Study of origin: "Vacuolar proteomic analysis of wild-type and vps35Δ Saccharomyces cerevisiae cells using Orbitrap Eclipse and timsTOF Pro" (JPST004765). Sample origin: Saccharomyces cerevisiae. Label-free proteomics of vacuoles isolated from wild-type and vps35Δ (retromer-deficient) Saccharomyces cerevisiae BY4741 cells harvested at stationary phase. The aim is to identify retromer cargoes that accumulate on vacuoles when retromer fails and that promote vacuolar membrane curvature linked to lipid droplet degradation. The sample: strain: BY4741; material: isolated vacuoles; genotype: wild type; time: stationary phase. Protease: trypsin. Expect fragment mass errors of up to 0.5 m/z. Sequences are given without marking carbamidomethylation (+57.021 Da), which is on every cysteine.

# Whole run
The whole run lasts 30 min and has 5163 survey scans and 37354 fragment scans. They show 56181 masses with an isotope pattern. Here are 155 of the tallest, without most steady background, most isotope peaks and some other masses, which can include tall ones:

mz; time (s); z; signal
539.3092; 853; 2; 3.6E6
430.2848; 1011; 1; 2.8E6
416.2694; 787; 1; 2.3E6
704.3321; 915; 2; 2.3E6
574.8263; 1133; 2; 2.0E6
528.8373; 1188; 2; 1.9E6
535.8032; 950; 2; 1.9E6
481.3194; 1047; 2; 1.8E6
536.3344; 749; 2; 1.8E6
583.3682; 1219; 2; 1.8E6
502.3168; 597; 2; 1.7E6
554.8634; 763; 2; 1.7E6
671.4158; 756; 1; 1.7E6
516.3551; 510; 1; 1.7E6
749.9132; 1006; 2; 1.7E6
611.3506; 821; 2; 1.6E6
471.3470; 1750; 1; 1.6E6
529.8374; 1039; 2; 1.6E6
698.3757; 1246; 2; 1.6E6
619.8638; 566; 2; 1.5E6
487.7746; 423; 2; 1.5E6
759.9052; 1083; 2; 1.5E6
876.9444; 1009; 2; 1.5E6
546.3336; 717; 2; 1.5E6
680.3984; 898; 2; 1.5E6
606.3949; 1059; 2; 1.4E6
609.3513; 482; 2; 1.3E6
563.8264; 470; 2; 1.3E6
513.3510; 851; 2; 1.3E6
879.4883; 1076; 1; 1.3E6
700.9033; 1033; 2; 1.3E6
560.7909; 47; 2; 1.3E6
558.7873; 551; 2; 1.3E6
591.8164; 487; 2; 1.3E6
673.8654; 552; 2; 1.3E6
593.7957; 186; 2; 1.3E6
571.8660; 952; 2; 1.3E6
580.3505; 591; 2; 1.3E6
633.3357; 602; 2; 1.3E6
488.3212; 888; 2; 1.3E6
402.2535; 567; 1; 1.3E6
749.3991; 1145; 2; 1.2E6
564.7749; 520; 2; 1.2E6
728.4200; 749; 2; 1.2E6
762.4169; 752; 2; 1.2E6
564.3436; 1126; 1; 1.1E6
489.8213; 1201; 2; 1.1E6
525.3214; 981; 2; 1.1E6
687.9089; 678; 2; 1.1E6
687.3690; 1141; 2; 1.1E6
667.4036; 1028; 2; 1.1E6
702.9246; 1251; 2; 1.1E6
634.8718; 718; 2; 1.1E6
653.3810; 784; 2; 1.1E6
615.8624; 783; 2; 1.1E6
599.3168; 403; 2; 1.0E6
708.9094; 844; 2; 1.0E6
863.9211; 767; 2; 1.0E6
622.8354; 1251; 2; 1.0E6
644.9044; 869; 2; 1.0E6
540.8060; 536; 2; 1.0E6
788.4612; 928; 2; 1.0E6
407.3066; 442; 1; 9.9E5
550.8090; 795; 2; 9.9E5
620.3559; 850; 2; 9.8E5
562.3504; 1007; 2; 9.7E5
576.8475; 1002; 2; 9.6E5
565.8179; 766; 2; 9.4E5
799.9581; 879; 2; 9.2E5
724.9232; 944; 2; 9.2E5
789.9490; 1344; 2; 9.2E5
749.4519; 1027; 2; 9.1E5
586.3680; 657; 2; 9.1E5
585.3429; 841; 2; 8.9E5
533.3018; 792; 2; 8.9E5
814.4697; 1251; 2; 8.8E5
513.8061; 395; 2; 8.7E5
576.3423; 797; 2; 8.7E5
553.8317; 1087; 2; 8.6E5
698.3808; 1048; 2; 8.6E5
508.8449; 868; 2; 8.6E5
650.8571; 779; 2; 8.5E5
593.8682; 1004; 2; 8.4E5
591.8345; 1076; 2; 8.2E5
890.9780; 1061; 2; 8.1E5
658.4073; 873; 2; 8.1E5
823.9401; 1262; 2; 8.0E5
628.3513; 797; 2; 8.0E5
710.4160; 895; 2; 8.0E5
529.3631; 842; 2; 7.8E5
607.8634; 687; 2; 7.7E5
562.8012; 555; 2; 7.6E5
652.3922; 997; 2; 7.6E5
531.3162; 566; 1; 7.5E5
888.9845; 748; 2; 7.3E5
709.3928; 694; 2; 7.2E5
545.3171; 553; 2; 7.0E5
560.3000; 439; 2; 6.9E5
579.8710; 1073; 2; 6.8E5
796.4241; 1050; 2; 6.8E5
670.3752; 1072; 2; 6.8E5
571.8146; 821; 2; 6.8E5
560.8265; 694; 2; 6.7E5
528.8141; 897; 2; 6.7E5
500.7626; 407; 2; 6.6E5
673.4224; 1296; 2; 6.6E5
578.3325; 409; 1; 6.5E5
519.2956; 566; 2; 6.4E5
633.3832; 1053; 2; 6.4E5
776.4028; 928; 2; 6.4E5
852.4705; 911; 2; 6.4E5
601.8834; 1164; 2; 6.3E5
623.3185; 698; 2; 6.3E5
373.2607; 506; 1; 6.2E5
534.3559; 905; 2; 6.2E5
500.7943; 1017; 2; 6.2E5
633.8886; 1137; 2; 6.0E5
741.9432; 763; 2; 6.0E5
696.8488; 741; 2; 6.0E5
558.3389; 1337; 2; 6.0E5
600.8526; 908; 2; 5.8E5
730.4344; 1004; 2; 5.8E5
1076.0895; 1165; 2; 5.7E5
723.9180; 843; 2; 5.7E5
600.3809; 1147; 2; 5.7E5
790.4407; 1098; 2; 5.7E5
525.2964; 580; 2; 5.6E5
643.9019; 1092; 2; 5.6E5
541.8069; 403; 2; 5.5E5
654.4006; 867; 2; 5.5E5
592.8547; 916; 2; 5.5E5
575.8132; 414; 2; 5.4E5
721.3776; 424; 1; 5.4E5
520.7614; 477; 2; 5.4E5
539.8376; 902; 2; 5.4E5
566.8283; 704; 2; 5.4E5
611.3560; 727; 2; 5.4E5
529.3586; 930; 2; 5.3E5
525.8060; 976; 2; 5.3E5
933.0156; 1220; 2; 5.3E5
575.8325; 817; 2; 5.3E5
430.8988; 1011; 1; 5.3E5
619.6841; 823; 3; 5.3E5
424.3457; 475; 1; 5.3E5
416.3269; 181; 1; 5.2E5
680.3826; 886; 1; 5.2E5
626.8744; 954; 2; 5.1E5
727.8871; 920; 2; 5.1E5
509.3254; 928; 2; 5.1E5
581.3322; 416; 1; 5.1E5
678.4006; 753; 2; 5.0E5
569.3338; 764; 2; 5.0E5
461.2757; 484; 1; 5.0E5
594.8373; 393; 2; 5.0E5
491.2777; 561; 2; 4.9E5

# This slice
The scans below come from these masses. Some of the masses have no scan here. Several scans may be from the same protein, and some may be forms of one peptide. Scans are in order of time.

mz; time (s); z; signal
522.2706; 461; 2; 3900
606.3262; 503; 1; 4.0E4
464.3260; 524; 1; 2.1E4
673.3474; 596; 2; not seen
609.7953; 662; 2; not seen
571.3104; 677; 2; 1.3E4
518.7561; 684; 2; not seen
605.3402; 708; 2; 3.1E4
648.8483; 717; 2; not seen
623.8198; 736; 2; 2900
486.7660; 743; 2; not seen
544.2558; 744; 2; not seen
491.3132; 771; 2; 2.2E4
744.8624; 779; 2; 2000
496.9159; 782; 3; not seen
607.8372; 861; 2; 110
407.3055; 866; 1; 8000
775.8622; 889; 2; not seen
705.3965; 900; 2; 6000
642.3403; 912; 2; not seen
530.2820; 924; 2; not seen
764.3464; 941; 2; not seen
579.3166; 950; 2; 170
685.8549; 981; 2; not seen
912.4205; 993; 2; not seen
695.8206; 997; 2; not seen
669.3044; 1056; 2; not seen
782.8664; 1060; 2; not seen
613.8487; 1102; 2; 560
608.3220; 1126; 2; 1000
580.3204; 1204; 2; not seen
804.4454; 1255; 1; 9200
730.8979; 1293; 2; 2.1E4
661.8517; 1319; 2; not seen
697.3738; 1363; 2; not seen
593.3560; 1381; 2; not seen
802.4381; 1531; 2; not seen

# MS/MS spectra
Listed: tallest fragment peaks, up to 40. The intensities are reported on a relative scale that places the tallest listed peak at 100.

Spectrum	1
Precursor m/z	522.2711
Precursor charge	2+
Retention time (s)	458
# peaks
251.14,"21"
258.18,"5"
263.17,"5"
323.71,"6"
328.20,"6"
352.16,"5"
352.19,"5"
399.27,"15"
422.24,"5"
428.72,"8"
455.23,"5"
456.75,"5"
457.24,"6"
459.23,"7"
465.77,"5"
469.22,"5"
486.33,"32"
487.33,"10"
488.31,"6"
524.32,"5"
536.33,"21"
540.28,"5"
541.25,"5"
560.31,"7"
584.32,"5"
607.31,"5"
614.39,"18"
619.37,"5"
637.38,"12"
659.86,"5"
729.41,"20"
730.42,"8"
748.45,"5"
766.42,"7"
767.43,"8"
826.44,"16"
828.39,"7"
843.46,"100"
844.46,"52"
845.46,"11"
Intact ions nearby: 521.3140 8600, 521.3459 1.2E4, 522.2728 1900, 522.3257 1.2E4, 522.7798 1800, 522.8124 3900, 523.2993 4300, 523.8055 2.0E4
Putative peptide: TVNDQPIEK (very strong, 99%)
Source protein: Nucleoporin NUP85 (NUP85, P46673)
Annotation: 258.18 (y2-18) | 469.22 (y4-17) | 486.33 (y4) | 487.33 (y4 iso1) | 540.28 (b5-18) | 541.25 (b5-17) | 614.39 (y5) | 637.38 (b6-18) | 729.41 (y6) | 730.42 (y6 iso1) | 826.44 (y7-17) | 843.46 (y7) | 844.46 (y7 iso1)

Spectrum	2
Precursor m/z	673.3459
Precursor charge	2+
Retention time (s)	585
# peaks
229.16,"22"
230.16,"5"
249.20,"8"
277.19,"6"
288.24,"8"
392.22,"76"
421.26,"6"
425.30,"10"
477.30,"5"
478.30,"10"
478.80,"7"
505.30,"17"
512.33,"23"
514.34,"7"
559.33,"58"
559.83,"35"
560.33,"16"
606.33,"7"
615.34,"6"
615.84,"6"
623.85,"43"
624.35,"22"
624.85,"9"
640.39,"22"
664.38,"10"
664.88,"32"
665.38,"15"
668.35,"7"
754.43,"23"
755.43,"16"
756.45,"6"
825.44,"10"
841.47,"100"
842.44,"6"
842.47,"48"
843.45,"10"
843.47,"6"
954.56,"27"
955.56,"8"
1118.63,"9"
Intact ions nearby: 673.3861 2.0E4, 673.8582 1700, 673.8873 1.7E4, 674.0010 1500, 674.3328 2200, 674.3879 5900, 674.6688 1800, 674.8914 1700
Putative peptide: VEYISNQSHLR (very strong, 99%)
Source protein: Carboxypeptidase S (CPS1, P27614)
Annotation: 229.16 (b2) | 288.24 (y2) | 392.22 (b3) | 421.26 (y7(2+)) | 425.30 (y3) | 477.30 (a4) | 505.30 (b4) | 512.33 (y4) | 559.33 (y9(2+)) | 623.85 (y10(2+)) | 640.39 (y5) | 664.38 (precursor-18(2+)) | 754.43 (y6) | 841.47 (y7) | 842.44 (y7 iso1) | 954.56 (y8) | 955.56 (y8 iso1)

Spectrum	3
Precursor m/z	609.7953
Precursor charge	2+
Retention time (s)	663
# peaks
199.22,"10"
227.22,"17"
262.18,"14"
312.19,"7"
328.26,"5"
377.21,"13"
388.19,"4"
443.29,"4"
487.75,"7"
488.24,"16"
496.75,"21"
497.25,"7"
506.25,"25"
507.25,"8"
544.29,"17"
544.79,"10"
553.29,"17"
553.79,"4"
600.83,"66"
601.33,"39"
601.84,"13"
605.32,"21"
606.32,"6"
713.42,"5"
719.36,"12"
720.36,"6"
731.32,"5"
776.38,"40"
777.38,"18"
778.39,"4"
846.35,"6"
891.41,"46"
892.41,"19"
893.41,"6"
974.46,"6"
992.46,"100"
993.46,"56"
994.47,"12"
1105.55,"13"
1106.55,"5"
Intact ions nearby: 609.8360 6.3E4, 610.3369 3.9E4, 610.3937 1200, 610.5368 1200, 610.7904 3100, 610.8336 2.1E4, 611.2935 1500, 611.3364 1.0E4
Putative peptide: LLTDGNVEDDK (very strong, 99%)
Source protein: Vacuolar membrane protease (PFF1, P38244)
Annotation: 199.22 (a2) | 227.22 (b2) | 262.18 (y2) | 328.26 (b3) | 377.21 (y3) | 443.29 (b4) | 487.75 (y9-18(2+)) | 488.24 (y4-18) | 496.75 (y9(2+)) | 506.25 (y4) | 507.25 (y4 iso1) | 544.29 (y10-18(2+)) | 553.29 (y10(2+)) | 600.83 (precursor-18(2+)) | 605.32 (y5) | 606.32 (y5 iso1) | 713.42 (b7) | 719.36 (y6) | 720.36 (y6 iso1) | 776.38 (y7) | 777.38 (y7 iso1) | 891.41 (y8) | 892.41 (y8 iso1) | 974.46 (y9-18) | 992.46 (y9) | 993.46 (y9 iso1) | 1105.55 (y10) | 1106.55 (y10 iso1)

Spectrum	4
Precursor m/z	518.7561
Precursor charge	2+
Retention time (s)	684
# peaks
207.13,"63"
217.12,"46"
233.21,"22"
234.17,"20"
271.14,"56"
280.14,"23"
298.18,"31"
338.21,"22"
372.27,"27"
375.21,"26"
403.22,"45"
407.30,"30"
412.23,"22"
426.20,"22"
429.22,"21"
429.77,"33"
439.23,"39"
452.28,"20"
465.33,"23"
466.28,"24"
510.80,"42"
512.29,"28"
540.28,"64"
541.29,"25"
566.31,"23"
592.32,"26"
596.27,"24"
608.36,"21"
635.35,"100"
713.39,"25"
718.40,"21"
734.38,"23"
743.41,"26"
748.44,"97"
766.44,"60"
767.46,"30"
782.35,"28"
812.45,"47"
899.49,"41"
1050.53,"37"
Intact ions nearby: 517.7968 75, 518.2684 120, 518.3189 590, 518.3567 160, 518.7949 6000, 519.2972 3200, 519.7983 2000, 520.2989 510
Putative peptide: HSVDTILHD (very strong, 99%)
Source protein: Carboxypeptidase S (CPS1, P27614)
Annotation: 207.13 (b2-18) | 271.14 (y2) | 439.23 (b4) | 452.28 (b8(2+)) | 512.29 (a5) | 540.28 (b5) | 541.29 (b5 iso1) | 635.35 (b6-18) | 713.39 (y6) | 748.44 (b7-18) | 766.44 (b7) | 767.46 (b7 iso1) | 812.45 (y7) | 899.49 (y8)

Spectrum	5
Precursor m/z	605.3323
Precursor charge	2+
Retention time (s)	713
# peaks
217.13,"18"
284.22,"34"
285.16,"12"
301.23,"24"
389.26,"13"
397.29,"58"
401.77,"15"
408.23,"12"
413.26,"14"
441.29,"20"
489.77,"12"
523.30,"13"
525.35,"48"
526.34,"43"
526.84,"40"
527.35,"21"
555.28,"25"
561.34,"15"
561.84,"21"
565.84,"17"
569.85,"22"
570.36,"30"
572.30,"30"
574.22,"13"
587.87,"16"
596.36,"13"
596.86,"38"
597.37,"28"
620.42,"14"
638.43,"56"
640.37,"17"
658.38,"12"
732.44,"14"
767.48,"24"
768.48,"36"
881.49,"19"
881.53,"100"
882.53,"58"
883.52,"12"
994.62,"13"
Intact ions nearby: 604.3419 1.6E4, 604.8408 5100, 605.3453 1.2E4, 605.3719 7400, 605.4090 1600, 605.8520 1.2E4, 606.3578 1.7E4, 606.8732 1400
Putative peptide: ASGINELQLHK (very strong, 99%)
Source protein: Vacuolar membrane protease (PFF1, P38244) (or a close relative)
Annotation: 284.22 (y2) | 301.23 (a4) | 397.29 (y3) | 441.29 (y7(2+)) | 525.35 (y4) | 555.28 (b6-17) | 569.85 (y10(2+)) | 572.30 (b6) | 596.36 (precursor-18(2+)) | 620.42 (y5-18) | 638.43 (y5) | 767.48 (y6) | 881.53 (y7) | 882.53 (y7 iso1) | 994.62 (y8)

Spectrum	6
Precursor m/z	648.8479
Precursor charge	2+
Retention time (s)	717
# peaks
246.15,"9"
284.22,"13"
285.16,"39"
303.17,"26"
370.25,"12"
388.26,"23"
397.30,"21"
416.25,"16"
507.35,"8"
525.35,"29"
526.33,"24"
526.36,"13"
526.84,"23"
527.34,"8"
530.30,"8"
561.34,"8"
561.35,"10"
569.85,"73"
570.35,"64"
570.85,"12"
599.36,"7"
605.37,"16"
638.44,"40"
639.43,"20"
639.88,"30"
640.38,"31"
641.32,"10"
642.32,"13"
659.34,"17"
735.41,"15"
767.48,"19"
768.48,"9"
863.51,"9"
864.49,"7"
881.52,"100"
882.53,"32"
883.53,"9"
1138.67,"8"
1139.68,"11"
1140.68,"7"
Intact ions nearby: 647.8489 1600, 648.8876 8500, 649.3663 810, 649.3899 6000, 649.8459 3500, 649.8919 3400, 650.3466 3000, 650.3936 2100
Compared with scan 5, this peptide measures about 87.03 Da heavier. The peaks in common include scan 5's y2, y3, y4, y5, y6, y7 and y10(2+). Shifted by that mass: that scan's b6 to 659.34 (b7 here).
Putative peptide: SASGINELQLHK (very strong, 99%)
Source protein: Vacuolar membrane protease (PFF1, P38244) (or a close relative)
Annotation: 246.15 (b3) | 284.22 (y2) | 285.16 (b4-18) | 303.17 (b4) | 388.26 (a5) | 397.30 (y3) | 416.25 (b5) | 507.35 (y4-18) | 525.35 (y4) | 530.30 (b6) | 569.85 (y10(2+)) | 605.37 (y11(2+)) | 638.44 (y5) | 639.43 (y5 iso1) | 639.88 (precursor-18(2+)) | 642.32 (b7-17) | 659.34 (b7) | 767.48 (y6) | 768.48 (y6 iso1) | 863.51 (y7-18) | 881.52 (y7) | 882.53 (y7 iso1) | 1138.67 (y10)

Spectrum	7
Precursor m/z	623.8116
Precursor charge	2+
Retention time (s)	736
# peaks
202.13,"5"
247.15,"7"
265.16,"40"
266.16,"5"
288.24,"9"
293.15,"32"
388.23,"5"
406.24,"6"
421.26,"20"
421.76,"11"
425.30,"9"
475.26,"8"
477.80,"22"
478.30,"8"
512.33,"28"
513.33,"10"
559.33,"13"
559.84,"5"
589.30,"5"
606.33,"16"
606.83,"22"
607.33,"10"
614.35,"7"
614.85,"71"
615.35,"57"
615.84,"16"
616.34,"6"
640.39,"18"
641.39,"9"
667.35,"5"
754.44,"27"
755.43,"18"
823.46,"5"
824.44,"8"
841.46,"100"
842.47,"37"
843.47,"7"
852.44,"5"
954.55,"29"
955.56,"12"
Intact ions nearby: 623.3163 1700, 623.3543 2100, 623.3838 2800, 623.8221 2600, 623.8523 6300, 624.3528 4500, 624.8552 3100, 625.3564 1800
Against scan 2, this peptide measures about 99.07 Da lighter. Shared peaks include scan 2's y3, y4, y5, y6, y7, y7(2+), y8 and y9(2+). Moved by the same mass: that scan's b3 to 293.15 (b2 here), b4 to 406.24 (b3 here).
Putative peptide: EYISNQSHLR (very strong, 99%)
Source protein: Carboxypeptidase S (CPS1, P27614)
Annotation: 265.16 (a2) | 288.24 (y2) | 293.15 (b2) | 388.23 (b3-18) | 406.24 (b3) | 421.26 (y7(2+)) | 425.30 (y3) | 475.26 (b4-18) | 477.80 (y8(2+)) | 512.33 (y4) | 513.33 (y4 iso1) | 559.33 (y9(2+)) | 589.30 (b5-18) | 607.33 (b5) | 614.85 (precursor-18(2+)) | 640.39 (y5) | 641.39 (y5 iso1) | 754.44 (y6) | 823.46 (y7-18) | 824.44 (y7-17) | 841.46 (y7) | 842.47 (y7 iso1) | 954.55 (y8) | 955.56 (y8 iso1)

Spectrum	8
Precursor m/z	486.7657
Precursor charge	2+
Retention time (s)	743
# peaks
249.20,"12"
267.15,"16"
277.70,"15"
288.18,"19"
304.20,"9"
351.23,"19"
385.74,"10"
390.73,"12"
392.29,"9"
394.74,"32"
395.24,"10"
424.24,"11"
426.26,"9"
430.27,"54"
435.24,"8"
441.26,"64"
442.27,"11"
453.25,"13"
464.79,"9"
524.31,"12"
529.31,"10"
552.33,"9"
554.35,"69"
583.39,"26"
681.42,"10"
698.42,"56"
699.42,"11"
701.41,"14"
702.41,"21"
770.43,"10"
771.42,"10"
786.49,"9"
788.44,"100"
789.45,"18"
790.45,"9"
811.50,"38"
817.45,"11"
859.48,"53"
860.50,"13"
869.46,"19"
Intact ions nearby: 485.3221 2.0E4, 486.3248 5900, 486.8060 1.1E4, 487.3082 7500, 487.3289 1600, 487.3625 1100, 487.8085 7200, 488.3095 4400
Putative peptide: LASFLHER (very strong, 99%)
Source protein: Carboxypeptidase S (CPS1, P27614)
Annotation: 277.70 (y4(2+)) | 304.20 (y2) | 351.23 (y5(2+)) | 394.74 (y6(2+)) | 424.24 (y3-17) | 430.27 (y7(2+)) | 441.26 (y3) | 442.27 (y3 iso1) | 554.35 (y4) | 701.41 (y5) | 770.43 (y6-18 or a7) | 771.42 (y6-17) | 788.44 (y6) | 789.45 (y6 iso1) | 859.48 (y7) | 860.50 (y7 iso1)

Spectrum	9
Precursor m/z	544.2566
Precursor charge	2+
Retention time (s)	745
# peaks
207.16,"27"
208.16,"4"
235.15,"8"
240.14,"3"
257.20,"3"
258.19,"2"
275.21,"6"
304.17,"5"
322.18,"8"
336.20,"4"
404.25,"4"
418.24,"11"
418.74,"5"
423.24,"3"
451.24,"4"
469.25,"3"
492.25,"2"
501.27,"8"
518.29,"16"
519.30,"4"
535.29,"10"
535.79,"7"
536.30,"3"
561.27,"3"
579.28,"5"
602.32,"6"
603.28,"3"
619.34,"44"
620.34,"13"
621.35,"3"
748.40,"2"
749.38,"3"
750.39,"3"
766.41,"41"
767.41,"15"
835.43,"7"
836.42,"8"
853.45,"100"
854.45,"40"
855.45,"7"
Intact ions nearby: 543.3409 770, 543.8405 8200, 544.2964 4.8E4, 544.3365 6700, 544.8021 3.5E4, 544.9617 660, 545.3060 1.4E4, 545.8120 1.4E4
Putative peptide: SFSFTNEQK (very strong, 99%)
Source protein: Vacuolar membrane protease (PFF1, P38244) (or a close relative)
Annotation: 207.16 (a2) | 235.15 (b2) | 257.20 (y2-18) | 275.21 (y2) | 304.17 (b3-18) | 322.18 (b3) | 404.25 (y3) | 418.24 (y7-18(2+)) | 451.24 (b4-18) | 469.25 (b4) | 518.29 (y4) | 519.30 (y4 iso1) | 535.29 (precursor-18(2+)) | 602.32 (y5-17) | 603.28 (y5-17 iso1) | 619.34 (y5) | 620.34 (y5 iso1) | 748.40 (y6-18) | 749.38 (y6-17) | 766.41 (y6) | 767.41 (y6 iso1) | 835.43 (y7-18) | 836.42 (y7-17) | 853.45 (y7) | 854.45 (y7 iso1)

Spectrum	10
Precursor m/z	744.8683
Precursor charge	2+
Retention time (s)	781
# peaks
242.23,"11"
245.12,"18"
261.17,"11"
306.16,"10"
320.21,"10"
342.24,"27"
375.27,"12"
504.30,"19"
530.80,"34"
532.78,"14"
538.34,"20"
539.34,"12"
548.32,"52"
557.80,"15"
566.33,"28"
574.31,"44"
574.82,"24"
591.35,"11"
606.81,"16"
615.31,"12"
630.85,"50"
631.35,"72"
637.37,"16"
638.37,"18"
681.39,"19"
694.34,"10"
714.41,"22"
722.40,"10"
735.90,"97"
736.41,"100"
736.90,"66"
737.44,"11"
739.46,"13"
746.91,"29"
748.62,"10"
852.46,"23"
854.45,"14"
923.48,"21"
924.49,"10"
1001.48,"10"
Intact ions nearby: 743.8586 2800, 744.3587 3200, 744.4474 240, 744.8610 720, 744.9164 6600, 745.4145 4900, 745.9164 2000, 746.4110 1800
Putative peptide: EVISHANFSEDLK (very strong, 99%)
Source protein: Protein GVP36 (GVP36, P40531)
Annotation: 242.23 (y2-18) | 342.24 (b3) | 375.27 (y3) | 504.30 (y4) | 530.80 (y9(2+)) | 538.34 (a5) | 548.32 (b5-18) | 557.80 (b10(2+)) | 566.33 (b5) | 574.31 (y10(2+) or y5-17) | 591.35 (y5) | 615.31 (b11(2+)) | 630.85 (y11(2+)) | 637.37 (b6) | 735.90 (precursor-18(2+)) | 852.46 (y7) | 923.48 (y8) | 924.49 (y8 iso1)

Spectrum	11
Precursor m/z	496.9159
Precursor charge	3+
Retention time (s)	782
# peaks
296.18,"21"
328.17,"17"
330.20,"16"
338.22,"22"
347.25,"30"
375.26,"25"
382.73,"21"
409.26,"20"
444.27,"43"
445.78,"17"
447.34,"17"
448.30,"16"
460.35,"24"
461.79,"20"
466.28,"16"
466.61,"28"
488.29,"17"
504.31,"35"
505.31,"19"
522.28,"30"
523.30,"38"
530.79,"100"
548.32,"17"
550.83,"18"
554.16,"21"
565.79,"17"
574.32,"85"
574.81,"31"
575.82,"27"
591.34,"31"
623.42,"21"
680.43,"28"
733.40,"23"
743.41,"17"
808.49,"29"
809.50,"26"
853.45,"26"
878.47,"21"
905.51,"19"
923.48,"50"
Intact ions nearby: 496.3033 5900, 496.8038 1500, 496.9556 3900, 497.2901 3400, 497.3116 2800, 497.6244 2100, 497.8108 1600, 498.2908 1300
The same neutral mass as scan 10, in a different charge state and at about the same time. Recurring here: that scan's y3, y4, y5, y8 and y9(2+).
Putative peptide: EVISHANFSEDLK (very strong, 99%)
Source protein: Protein GVP36 (GVP36, P40531)
Annotation: 296.18 (y5(2+)) | 375.26 (y3) | 504.31 (y4) | 530.79 (y9(2+)) | 548.32 (b5-18) | 574.32 (y10(2+)) | 591.34 (y5) | 680.43 (y12(2+)) | 733.40 (b7-18) | 923.48 (y8)

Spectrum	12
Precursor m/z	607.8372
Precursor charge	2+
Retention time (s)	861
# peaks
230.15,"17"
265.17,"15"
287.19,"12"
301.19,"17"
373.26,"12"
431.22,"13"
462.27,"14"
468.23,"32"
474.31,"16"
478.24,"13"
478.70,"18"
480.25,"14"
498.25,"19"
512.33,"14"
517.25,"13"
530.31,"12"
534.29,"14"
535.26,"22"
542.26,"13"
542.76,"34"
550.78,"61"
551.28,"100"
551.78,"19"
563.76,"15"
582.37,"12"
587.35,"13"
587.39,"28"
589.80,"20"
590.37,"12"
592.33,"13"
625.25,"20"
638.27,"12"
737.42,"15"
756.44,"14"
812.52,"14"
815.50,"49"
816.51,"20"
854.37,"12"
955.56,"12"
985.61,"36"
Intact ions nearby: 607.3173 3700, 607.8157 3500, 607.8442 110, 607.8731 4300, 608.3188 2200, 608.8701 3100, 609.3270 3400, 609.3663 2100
Putative peptide: TQAVDIINGGVK (moderate, 65%)
Source protein: Carboxypeptidase S (CPS1, P27614), if the peptide is right
Annotation: 230.15 (b2) | 301.19 (b3) | 474.31 (y5) | 498.25 (b5-17) | 587.39 (y6) | 815.50 (y8) | 816.51 (y8 iso1) | 985.61 (y10)

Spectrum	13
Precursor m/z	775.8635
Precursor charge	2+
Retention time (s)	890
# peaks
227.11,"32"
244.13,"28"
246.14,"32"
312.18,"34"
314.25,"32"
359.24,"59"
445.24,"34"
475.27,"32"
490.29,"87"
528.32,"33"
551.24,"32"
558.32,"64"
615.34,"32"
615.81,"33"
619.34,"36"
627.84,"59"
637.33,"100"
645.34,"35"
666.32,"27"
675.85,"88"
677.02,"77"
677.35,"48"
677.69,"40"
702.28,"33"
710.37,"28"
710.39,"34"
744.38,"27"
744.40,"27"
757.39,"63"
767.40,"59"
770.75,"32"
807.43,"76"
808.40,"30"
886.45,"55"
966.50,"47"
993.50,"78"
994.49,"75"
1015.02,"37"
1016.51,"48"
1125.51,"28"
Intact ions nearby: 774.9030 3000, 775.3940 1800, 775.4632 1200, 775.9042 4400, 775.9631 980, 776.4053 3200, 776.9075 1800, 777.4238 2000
Putative peptide: SIIDEGEGIM(+15.99)EVDK (very strong, 99%)
Source protein: Carboxypeptidase S (CPS1, P27614)
Annotation: 244.13 (y2-18) | 314.25 (b3) | 490.29 (y4) | 558.32 (b5) | 615.34 (b6) | 619.34 (y11(2+) or y5-18) | 637.33 (y5) | 675.85 (y12(2+)) | 744.38 (b7) | 807.43 (y7) | 808.40 (y7 iso1) | 993.50 (y9)

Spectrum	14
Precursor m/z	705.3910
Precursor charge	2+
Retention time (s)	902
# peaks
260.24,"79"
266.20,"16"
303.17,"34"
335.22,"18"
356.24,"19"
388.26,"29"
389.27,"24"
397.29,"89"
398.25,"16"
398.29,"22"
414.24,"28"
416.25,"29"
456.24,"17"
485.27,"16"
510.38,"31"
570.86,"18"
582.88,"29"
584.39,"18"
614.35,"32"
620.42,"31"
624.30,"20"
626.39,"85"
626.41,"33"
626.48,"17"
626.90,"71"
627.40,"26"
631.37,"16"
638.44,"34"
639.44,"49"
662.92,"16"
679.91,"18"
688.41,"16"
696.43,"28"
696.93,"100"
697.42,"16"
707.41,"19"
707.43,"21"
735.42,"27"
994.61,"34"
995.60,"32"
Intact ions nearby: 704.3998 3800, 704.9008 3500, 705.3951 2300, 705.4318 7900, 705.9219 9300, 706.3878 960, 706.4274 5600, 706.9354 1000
Relative to scan 6, this peptide measures about 113.09 Da heavier. Recurring here: scan 6's b4 and b5. Shifted by that mass, divided by the ion's charge: that scan's y2 to 397.29 (y3 here), y3 to 510.38 (y4 here), y4 to 638.44 (y5 here), y7 to 994.61 (y8 here), y10(2+) to 626.39 (y11(2+) here).
Putative peptide: SASGINELQLHKL (very strong, 99%)
Source protein: Vacuolar membrane protease (PFF1, P38244) (or a close relative)
Annotation: 260.24 (y2) | 303.17 (b4) | 388.26 (a5) | 397.29 (y3) | 416.25 (b5) | 510.38 (y4) | 582.88 (y10(2+)) | 620.42 (y5-18) | 626.39 (y11(2+)) | 638.44 (y5) | 696.43 (precursor-18(2+)) | 994.61 (y8)

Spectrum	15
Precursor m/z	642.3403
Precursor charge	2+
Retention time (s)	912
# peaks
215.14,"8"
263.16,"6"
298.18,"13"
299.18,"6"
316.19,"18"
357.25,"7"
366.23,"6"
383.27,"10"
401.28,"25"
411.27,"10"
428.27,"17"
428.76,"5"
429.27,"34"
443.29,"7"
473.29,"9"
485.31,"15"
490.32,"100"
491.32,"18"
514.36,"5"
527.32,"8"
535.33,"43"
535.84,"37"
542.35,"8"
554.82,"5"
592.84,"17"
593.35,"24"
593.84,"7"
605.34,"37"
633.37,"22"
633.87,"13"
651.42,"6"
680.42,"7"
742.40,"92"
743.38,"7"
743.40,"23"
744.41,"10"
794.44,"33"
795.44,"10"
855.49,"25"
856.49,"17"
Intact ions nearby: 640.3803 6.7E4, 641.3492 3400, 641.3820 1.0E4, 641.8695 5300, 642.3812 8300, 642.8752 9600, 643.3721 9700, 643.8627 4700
Putative peptide: VDTILHDPAFR (very strong, 99%)
Source protein: Carboxypeptidase S (CPS1, P27614)
Annotation: 215.14 (b2) | 298.18 (b3-18) | 316.19 (b3) | 401.28 (a4) | 411.27 (b4-18) | 428.27 (y7(2+)) | 429.27 (b4) | 473.29 (y4-17) | 490.32 (y4) | 491.32 (y4 iso1) | 514.36 (a5) | 535.33 (y9(2+)) | 542.35 (b5) | 592.84 (y10(2+)) | 605.34 (y5) | 633.37 (precursor-18(2+)) | 651.42 (a6) | 742.40 (y6) | 743.38 (y6 iso1) | 794.44 (b7) | 795.44 (b7 iso1) | 855.49 (y7) | 856.49 (y7 iso1)

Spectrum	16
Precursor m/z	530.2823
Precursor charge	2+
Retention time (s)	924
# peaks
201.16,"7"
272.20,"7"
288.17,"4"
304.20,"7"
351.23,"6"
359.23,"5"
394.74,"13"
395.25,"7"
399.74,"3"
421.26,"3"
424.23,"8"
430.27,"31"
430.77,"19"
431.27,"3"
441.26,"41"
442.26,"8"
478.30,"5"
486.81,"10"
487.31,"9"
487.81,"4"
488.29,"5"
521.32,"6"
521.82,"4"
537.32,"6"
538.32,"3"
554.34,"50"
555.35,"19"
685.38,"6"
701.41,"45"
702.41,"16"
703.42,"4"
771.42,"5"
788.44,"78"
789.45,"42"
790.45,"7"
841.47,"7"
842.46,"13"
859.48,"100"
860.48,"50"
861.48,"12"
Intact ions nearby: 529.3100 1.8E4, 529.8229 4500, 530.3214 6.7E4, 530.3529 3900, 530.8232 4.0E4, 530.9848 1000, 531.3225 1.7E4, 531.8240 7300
Relative to scan 8, this peptide measures about 87.03 Da heavier. The peaks in common include scan 8's y3, y4, y5, y5(2+), y6, y6(2+), y7 and y7(2+).
Putative peptide: SLASFLHER (very strong, 99%)
Source protein: Carboxypeptidase S (CPS1, P27614)
Annotation: 201.16 (b2) | 272.20 (b3) | 304.20 (y2) | 351.23 (y5(2+)) | 359.23 (b4) | 394.74 (y6(2+)) | 424.23 (y3-17) | 430.27 (y7(2+)) | 441.26 (y3) | 442.26 (y3 iso1) | 486.81 (y8(2+)) | 521.32 (precursor-18(2+)) | 537.32 (y4-17) | 554.34 (y4) | 555.35 (y4 iso1) | 701.41 (y5) | 702.41 (y5 iso1) | 771.42 (y6-17) | 788.44 (y6) | 789.45 (y6 iso1) | 841.47 (y7-18) | 842.46 (y7-17) | 859.48 (y7) | 860.48 (y7 iso1)

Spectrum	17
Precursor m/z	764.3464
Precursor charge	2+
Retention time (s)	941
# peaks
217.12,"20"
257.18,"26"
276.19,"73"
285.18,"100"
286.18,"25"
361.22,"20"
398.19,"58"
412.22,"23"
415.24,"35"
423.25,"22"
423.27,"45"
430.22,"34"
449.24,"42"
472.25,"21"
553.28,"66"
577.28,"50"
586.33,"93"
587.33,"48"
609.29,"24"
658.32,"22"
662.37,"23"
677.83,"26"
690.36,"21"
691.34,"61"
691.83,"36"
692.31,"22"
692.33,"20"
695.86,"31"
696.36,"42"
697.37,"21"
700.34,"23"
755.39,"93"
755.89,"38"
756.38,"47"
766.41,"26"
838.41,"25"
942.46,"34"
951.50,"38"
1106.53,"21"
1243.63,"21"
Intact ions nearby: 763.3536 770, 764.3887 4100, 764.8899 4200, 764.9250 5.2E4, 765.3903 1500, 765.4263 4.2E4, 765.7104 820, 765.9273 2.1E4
Putative peptide: HFYELHDYFEK (very strong, 99%)
Source protein: Carboxypeptidase S (CPS1, P27614)
Annotation: 257.18 (a2) | 276.19 (y2) | 285.18 (b2) | 423.27 (y3) | 430.22 (b3-18) | 553.28 (b8(2+)) | 577.28 (b4) | 586.33 (y4) | 587.33 (y4 iso1) | 662.37 (a5) | 690.36 (b5) | 691.34 (b10(2+)) | 695.86 (y10(2+)) | 755.39 (precursor-18(2+)) | 838.41 (y6) | 942.46 (b7) | 951.50 (y7) | 1243.63 (y9)

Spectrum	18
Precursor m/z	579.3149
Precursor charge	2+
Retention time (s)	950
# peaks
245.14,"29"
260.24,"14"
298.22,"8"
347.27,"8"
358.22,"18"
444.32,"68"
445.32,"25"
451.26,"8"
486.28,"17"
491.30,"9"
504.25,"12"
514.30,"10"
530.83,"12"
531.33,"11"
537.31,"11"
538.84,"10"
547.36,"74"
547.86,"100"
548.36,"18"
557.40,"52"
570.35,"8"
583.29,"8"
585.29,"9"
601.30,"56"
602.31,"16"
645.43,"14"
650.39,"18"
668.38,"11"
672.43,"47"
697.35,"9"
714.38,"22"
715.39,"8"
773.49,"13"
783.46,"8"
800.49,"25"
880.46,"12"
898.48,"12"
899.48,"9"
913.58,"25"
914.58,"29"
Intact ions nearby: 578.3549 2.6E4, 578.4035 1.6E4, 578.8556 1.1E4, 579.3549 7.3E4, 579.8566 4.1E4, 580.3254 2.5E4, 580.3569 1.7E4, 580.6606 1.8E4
Putative peptide: PM(+15.99)LQDLPSIK (very strong, 99%)
Source protein: Vacuolar membrane protease (PFF1, P38244) (or a close relative)
Annotation: 245.14 (b2) | 260.24 (y2) | 347.27 (y3) | 358.22 (b3) | 444.32 (y4) | 445.32 (y4 iso1) | 486.28 (b4) | 530.83 (y9(2+)) | 557.40 (y5) | 570.35 (precursor-18(2+)) | 583.29 (b5-18) | 601.30 (b5) | 602.31 (b5 iso1) | 672.43 (y6) | 697.35 (b6-17) | 714.38 (b6) | 715.39 (b6 iso1) | 800.49 (y7) | 880.46 (b8-18) | 898.48 (b8) | 899.48 (b8 iso1) | 913.58 (y8)

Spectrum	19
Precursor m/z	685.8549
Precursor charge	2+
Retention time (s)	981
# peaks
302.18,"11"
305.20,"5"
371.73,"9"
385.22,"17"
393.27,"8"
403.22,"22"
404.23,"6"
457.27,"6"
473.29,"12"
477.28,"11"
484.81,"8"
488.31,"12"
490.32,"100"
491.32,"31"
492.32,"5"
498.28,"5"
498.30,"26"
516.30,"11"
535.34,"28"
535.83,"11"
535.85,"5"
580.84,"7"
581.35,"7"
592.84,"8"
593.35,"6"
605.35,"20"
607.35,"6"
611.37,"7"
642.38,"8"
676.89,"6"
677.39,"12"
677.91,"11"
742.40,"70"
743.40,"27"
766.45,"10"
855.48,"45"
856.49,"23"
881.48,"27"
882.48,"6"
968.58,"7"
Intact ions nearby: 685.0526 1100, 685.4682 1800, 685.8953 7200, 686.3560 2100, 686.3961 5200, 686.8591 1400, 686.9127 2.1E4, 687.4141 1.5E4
Relative to scan 15, the neutral mass is about 87.03 Da heavier. Shared peaks include scan 15's y4, y5, y6, y7, y9(2+) and y10(2+). Shifted by that mass: that scan's b2 to 302.18 (b3 here), b3 to 403.22 (b4 here), b4 to 516.30 (b5 here), b7 to 881.48 (b8 here).
Putative peptide: SVDTILHDPAFR (very strong, 99%)
Source protein: Carboxypeptidase S (CPS1, P27614)
Annotation: 302.18 (b3) | 305.20 (y2-17) | 371.73 (y6(2+)) | 385.22 (b4-18) | 393.27 (y3) | 403.22 (b4) | 404.23 (b4 iso1) | 473.29 (y4-17) | 484.81 (y8(2+)) | 488.31 (a5) | 490.32 (y4) | 491.32 (y4 iso1) | 498.30 (b5-18) | 516.30 (b5) | 535.34 (y9(2+)) | 592.84 (y10(2+)) | 605.35 (y5) | 611.37 (b6-18) | 642.38 (y11(2+)) | 676.89 (precursor-18(2+)) | 742.40 (y6) | 743.40 (y6 iso1) | 766.45 (b7) | 855.48 (y7) | 856.49 (y7 iso1) | 881.48 (b8) | 882.48 (b8 iso1) | 968.58 (y8)

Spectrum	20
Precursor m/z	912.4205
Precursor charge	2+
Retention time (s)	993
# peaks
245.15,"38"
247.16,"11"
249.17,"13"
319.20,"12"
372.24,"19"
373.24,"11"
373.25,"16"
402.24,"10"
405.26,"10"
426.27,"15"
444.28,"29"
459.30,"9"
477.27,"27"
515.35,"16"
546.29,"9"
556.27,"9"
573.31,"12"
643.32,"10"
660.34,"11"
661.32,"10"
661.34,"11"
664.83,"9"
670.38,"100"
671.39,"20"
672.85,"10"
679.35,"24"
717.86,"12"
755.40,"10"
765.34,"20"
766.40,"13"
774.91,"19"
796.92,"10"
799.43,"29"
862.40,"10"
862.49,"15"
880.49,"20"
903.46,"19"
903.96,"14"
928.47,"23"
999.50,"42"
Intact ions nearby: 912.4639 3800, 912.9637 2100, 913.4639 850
Putative peptide: EFLSNSFAEEPEAKPE (very strong, 99%)
Source protein: Protein GVP36 (GVP36, P40531)
Annotation: 245.15 (y2) | 249.17 (a2) | 372.24 (b3-18) | 373.25 (y3) | 426.27 (y4-18) | 444.28 (y4) | 459.30 (b4-18) | 477.27 (b4) | 556.27 (y5-17) | 573.31 (y5 or b5-18) | 660.34 (b6-18) | 670.38 (y6) | 671.39 (y6 iso1) | 717.86 (y13(2+)) | 799.43 (y7) | 903.46 (precursor-18(2+)) | 928.47 (y8) | 999.50 (y9)

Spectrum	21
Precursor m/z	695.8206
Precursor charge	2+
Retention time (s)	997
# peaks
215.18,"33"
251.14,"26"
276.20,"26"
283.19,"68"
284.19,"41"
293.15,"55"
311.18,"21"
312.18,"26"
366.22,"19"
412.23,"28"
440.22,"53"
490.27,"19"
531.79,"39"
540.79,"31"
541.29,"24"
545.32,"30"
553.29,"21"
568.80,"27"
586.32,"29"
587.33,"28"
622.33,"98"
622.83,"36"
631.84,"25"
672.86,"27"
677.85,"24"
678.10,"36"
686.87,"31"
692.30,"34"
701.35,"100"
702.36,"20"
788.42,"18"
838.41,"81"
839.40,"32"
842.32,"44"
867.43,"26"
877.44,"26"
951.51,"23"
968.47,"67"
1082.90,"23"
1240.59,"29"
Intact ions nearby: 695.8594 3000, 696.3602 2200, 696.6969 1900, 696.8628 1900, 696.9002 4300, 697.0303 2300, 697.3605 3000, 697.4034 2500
Relative to scan 17, the neutral mass is about 137.05 Da lighter. The peaks in common include that scan's y2, y4, y6 and y7. Shifted by that mass: that scan's b4 to 440.22 (b3 here), b5 to 553.29 (b4 here).
Putative peptide: FYELHDYFEK (very strong, 99%)
Source protein: Carboxypeptidase S (CPS1, P27614)
Annotation: 276.20 (y2) | 283.19 (a2) | 293.15 (b2-18) | 311.18 (b2) | 412.23 (a3) | 440.22 (b3) | 540.79 (y8(2+)) | 553.29 (b4) | 586.32 (y4) | 622.33 (y9(2+)) | 686.87 (precursor-18(2+)) | 701.35 (y5) | 702.36 (y5 iso1) | 838.41 (y6) | 839.40 (y6 iso1) | 951.51 (y7) | 968.47 (b7)

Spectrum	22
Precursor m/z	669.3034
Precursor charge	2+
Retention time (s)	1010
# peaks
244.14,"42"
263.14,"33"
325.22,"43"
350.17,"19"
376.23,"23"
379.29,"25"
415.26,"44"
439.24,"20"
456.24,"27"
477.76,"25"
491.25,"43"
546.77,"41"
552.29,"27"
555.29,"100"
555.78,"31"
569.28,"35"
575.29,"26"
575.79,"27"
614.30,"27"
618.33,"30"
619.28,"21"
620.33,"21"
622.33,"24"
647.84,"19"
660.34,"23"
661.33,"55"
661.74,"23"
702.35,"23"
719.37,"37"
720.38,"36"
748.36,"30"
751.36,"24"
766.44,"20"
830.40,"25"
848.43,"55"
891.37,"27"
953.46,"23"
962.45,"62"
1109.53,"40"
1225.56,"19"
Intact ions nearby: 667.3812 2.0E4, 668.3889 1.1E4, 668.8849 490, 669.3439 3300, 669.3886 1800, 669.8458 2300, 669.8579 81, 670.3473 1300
Putative peptide: LDFDQETYHIG (very strong, 99%)
Source protein: Vacuolar membrane protease (PFF1, P38244) (or a close relative)
Annotation: 376.23 (b3) | 491.25 (b4) | 555.29 (y9(2+)) | 575.29 (b9(2+)) | 660.34 (precursor-18(2+)) | 719.37 (y6) | 748.36 (b6) | 830.40 (y7-17) | 962.45 (y8) | 1109.53 (y9)

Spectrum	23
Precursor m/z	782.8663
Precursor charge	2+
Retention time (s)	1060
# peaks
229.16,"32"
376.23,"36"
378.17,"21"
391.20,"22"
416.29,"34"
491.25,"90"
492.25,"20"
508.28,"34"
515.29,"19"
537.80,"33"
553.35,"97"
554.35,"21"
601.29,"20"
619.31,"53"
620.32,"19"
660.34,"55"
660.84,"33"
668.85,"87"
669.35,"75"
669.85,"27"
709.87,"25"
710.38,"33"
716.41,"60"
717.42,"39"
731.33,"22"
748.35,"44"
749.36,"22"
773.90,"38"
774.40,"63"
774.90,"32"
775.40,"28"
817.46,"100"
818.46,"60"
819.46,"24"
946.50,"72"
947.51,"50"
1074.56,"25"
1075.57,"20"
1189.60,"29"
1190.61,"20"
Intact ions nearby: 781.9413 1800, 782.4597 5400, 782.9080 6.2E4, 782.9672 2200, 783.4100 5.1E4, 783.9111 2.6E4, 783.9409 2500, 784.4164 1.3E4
Against scan 22, this peptide measures about 227.13 Da heavier. Shared peaks include that scan's b3, b4 and b6. Moved by the same mass, divided by the ion's charge: scan 22's y6 to 946.50 (y8 here), y8 to 1189.60 (y10 here), y9(2+) to 668.85 (y11(2+) here).
Putative peptide: LDFDQETYHIGVQ (very strong, 99%)
Source protein: Vacuolar membrane protease (PFF1, P38244) (or a close relative)
Annotation: 229.16 (b2) | 376.23 (b3) | 416.29 (y4) | 491.25 (b4) | 492.25 (b4 iso1) | 537.80 (y9(2+)) | 553.35 (y5) | 554.35 (y5 iso1) | 601.29 (b5-18) | 619.31 (b5) | 620.32 (b5 iso1) | 668.85 (y11(2+)) | 709.87 (b12(2+)) | 716.41 (y6) | 731.33 (b6-17) | 748.35 (b6) | 749.36 (b6 iso1) | 773.90 (precursor-18(2+)) | 817.46 (y7) | 818.46 (y7 iso1) | 946.50 (y8) | 947.51 (y8 iso1) | 1074.56 (y9) | 1075.57 (y9 iso1) | 1189.60 (y10) | 1190.61 (y10 iso1)

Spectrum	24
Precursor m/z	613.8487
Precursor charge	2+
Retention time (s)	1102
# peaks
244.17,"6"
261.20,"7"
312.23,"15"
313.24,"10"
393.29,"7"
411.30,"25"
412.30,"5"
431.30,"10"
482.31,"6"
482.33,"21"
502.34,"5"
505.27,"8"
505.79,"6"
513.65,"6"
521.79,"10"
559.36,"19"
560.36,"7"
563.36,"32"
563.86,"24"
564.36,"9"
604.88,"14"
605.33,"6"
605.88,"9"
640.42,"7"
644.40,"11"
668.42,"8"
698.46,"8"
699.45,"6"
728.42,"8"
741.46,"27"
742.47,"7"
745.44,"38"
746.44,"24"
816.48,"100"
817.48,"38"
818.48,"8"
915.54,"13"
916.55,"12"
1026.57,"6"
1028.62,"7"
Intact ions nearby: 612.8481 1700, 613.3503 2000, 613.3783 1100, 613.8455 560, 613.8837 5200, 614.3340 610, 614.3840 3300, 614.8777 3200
Putative peptide: TPLVAWGAGLNK (very strong, 99%)
Source protein: GPI ethanolamine phosphate transferase 1 (MCD4, P36051)
Annotation: 244.17 (y2-17) | 261.20 (y2) | 312.23 (b3) | 393.29 (b4-18) | 411.30 (b4) | 412.30 (b4 iso1) | 431.30 (y4) | 482.33 (b5) | 502.34 (y5) | 559.36 (y6) | 560.36 (y6 iso1) | 563.36 (y11(2+)) | 604.88 (precursor-18(2+)) | 640.42 (a6) | 668.42 (b6) | 728.42 (y7-17) | 745.44 (y7) | 816.48 (y8) | 817.48 (y8 iso1) | 915.54 (y9) | 1028.62 (y10)

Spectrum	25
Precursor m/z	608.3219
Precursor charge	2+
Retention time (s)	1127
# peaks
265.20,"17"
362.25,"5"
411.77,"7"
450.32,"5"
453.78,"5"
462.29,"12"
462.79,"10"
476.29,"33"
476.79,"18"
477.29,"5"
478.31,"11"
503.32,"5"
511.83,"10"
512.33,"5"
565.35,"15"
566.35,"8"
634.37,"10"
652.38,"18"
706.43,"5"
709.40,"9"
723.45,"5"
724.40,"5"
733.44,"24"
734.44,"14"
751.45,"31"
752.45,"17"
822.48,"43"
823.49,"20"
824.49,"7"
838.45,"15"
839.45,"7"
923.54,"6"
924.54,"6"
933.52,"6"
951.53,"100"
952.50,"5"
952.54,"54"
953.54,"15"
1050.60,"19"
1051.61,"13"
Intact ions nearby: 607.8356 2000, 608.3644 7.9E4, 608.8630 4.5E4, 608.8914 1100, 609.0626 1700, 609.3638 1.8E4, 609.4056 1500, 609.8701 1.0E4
Putative peptide: INLHSSVAEVF (very strong, 99%)
Source protein: Carboxypeptidase S (CPS1, P27614)
Annotation: 265.20 (y2) | 411.77 (b8(2+)) | 450.32 (a4) | 476.29 (b9(2+)) | 478.31 (b4) | 565.35 (b5) | 634.37 (b6-18) | 652.38 (b6) | 723.45 (a7) | 733.44 (b7-18) | 751.45 (b7) | 752.45 (b7 iso1) | 822.48 (b8) | 823.49 (b8 iso1) | 923.54 (a9) | 933.52 (b9-18) | 951.53 (b9) | 952.50 (b9 iso1) | 1050.60 (b10) | 1051.61 (b10 iso1)

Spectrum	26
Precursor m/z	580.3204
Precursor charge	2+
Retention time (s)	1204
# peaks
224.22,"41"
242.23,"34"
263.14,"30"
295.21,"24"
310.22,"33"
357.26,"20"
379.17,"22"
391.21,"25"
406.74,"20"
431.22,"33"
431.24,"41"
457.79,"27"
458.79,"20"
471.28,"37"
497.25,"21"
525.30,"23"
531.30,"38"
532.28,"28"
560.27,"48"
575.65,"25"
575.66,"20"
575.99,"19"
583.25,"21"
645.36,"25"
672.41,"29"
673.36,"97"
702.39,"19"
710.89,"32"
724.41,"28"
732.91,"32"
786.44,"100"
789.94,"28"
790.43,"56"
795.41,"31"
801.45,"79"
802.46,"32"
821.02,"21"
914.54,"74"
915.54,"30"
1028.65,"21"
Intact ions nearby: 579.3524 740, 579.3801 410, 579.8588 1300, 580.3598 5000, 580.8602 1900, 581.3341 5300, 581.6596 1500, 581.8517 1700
Putative peptide: KIPAFDELIN (very strong, 98%)
Source protein: Vacuolar membrane protease (PFF1, P38244) (or a close relative)
Annotation: 224.22 (b2-18) | 242.23 (b2) | 457.79 (b8(2+)) | 672.41 (b6) | 801.45 (b7) | 802.46 (b7 iso1) | 914.54 (b8) | 915.54 (b8 iso1)

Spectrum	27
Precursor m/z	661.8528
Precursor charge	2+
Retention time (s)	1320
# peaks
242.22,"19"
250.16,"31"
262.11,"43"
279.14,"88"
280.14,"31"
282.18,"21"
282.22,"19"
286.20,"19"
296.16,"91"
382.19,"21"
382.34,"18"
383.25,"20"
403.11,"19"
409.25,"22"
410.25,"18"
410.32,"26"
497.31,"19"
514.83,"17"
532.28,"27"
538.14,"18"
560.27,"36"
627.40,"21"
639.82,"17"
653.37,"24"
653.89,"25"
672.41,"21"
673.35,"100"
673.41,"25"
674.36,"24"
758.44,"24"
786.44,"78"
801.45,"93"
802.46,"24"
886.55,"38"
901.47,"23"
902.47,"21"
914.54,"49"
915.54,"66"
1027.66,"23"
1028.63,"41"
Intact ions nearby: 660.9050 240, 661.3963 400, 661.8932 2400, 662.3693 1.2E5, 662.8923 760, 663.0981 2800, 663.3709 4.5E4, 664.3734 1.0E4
Against scan 26, this peptide measures about 163.06 Da heavier. Shared peaks include that scan's b2, b6, b7 and b8.
Putative peptide: KIPAFDELINY (very strong, 99%)
Source protein: Vacuolar membrane protease (PFF1, P38244) (or a close relative)
Annotation: 242.22 (b2) | 279.14 (y2-17 or b5(2+)) | 296.16 (y2) | 382.34 (a4) | 409.25 (y3) | 410.32 (b4) | 672.41 (b6) | 801.45 (b7) | 802.46 (b7 iso1) | 914.54 (b8) | 1027.66 (b9)

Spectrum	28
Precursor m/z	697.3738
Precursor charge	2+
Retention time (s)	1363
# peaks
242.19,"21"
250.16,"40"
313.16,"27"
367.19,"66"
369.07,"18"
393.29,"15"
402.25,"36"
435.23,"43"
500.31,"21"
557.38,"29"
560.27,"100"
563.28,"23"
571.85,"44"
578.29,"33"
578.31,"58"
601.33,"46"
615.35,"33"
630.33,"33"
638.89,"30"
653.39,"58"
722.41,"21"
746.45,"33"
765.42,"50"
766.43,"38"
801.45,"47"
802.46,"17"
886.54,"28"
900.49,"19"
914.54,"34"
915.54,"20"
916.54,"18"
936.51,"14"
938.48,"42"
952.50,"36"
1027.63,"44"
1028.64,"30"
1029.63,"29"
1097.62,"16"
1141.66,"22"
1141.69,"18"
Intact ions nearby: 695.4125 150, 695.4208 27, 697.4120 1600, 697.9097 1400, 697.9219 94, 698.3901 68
Relative to scan 27, this peptide measures about 71.04 Da heavier. The peaks in common include scan 27's b2, b7, b8 and b9. Moved by the same mass: that scan's y2 to 367.19 (y3 here).
Putative peptide: KIPAFDELINYA (very strong, 99%)
Source protein: Vacuolar membrane protease (PFF1, P38244) (or a close relative)
Annotation: 242.19 (b2) | 367.19 (y3) | 393.29 (b4-17) | 557.38 (b5) | 722.41 (y6) | 801.45 (b7) | 802.46 (b7 iso1) | 886.54 (a8) | 914.54 (b8) | 915.54 (b8 iso1) | 1027.63 (b9) | 1028.64 (b9 iso1) | 1141.66 (b10)

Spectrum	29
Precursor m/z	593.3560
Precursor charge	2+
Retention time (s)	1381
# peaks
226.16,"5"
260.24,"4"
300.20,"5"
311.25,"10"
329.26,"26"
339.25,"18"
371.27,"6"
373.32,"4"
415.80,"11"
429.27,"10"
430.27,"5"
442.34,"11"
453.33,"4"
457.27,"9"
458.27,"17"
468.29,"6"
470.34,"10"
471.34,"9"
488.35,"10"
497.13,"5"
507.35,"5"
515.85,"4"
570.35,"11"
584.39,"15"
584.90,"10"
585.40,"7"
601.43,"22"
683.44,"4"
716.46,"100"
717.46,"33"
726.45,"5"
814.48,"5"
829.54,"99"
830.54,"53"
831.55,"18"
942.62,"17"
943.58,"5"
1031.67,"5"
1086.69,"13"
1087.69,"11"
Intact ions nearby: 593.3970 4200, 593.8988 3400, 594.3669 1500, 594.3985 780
Putative peptide: VGSIIDIDLLK (very strong, 99%)
Source protein: Carboxypeptidase S (CPS1, P27614)
Annotation: 226.16 (b3-18) | 260.24 (y2) | 329.26 (a4) | 339.25 (b4-18) | 373.32 (y3) | 442.34 (a5) | 453.33 (b5-17) | 470.34 (b5) | 488.35 (y4) | 585.40 (b6) | 601.43 (y5) | 716.46 (y6) | 717.46 (y6 iso1) | 829.54 (y7) | 830.54 (y7 iso1) | 942.62 (y8) | 943.58 (y8 iso1) | 1086.69 (y10) | 1087.69 (y10 iso1)

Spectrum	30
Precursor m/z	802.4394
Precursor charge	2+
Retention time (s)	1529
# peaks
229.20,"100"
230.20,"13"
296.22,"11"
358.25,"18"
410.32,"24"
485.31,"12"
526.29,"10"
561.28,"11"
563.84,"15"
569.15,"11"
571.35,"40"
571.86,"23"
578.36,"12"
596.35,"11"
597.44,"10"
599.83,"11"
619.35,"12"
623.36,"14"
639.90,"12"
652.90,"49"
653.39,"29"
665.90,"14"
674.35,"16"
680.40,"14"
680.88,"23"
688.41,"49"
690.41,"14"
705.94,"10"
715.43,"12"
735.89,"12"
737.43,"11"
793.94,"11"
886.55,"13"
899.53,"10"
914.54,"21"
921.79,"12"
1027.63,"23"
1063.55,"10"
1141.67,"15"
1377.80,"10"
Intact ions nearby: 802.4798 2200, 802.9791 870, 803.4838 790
Against scan 28, the neutral mass is about 210.13 Da heavier. The peaks in common include that scan's b8, b9 and b10.
Putative peptide: KIPAFDELINYAPL (strong, 85%)
Source protein: Vacuolar membrane protease (PFF1, P38244) (or a close relative)
Annotation: 229.20 (y2) | 410.32 (b4) | 571.35 (b10(2+)) | 652.90 (b11(2+)) | 688.41 (b12(2+)) | 690.41 (y6) | 886.55 (a8) | 914.54 (b8) | 1027.63 (b9) | 1141.67 (b10)

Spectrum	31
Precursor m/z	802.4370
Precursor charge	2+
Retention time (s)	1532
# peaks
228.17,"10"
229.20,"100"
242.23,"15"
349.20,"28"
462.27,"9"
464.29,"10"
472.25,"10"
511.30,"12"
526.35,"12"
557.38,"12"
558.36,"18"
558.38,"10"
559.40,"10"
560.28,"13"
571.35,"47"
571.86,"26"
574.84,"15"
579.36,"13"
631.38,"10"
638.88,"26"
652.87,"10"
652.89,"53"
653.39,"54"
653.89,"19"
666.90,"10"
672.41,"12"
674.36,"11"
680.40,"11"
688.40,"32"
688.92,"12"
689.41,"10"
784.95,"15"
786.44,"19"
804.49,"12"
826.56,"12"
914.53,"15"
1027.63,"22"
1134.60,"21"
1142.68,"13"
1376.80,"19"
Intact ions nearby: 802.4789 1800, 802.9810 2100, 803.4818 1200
Same precursor as scan 30 and at about the same time. Recurring here: that scan's b8, b9, b10(2+), b11(2+), b12(2+) and y2.
Putative peptide: KIPAFDELINYAPL (very strong, 99%)
Source protein: Vacuolar membrane protease (PFF1, P38244) (or a close relative)
Annotation: 229.20 (y2) | 242.23 (b2) | 557.38 (b5) | 560.28 (y5-17) | 571.35 (b10(2+)) | 652.89 (b11(2+)) | 672.41 (b6) | 688.40 (b12(2+)) | 786.44 (y7-17) | 914.53 (b8) | 1027.63 (b9)

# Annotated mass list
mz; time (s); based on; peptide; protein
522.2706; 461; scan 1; TVNDQPIEK; NUP85
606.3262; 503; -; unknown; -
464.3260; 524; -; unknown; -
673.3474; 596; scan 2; VEYISNQSHLR; CPS1
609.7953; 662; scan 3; LLTDGNVEDDK; PFF1
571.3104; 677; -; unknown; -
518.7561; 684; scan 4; HSVDTILHD; CPS1
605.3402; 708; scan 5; ASGINELQLHK; PFF1 (or a close relative)
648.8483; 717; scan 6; SASGINELQLHK; PFF1 (or a close relative)
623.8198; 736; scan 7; EYISNQSHLR; CPS1
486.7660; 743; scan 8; LASFLHER; CPS1
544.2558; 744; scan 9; SFSFTNEQK; PFF1 (or a close relative)
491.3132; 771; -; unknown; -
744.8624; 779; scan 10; EVISHANFSEDLK; GVP36
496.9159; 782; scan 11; EVISHANFSEDLK; GVP36
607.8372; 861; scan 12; TQAVDIINGGVK (uncertain); CPS1, if the peptide is right
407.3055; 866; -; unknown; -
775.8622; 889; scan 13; SIIDEGEGIM(+15.99)EVDK; CPS1
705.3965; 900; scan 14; SASGINELQLHKL; PFF1 (or a close relative)
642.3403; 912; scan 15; VDTILHDPAFR; CPS1
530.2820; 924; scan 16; SLASFLHER; CPS1
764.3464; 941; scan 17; HFYELHDYFEK; CPS1
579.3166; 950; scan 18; PM(+15.99)LQDLPSIK; PFF1 (or a close relative)
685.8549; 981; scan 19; SVDTILHDPAFR; CPS1
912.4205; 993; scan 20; EFLSNSFAEEPEAKPE; GVP36
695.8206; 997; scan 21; FYELHDYFEK; CPS1
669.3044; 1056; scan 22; LDFDQETYHIG; PFF1 (or a close relative)
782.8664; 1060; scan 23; LDFDQETYHIGVQ; PFF1 (or a close relative)
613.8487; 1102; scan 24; TPLVAWGAGLNK; MCD4
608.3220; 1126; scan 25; INLHSSVAEVF; CPS1
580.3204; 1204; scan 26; KIPAFDELIN; PFF1 (or a close relative)
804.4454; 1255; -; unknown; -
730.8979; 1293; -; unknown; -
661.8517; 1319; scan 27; KIPAFDELINY; PFF1 (or a close relative)
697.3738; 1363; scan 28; KIPAFDELINYA; PFF1 (or a close relative)
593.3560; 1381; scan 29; VGSIIDIDLLK; CPS1
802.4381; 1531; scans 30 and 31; KIPAFDELINYAPL; PFF1 (or a close relative)

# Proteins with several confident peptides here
- Scans 2, 4, 7, 8, 13, 15, 16, 17, 19, 21, 25 and 29: 12 peptides of Carboxypeptidase S (CPS1, P27614). These scans cover residues 75-87, 120-130, 249-257, 265-278, 376-386, 419-429 and 534-544 of its 576 residues. Scan 12 may belong here too.
- Scans 3, 5, 6, 9, 14, 18, 22, 23, 26, 27, 28, 30 and 31: 12 peptides of Vacuolar membrane protease (PFF1, P38244). These scans cover residues 752-761, 873-897, 902-912 and 943-965 of its 976 residues. 11 of the peptides could also come from a close relative.
- Scans 10, 11 and 20: 2 peptides of Protein GVP36 (GVP36, P40531). These scans cover residues 261-273 and 292-307 of its 326 residues.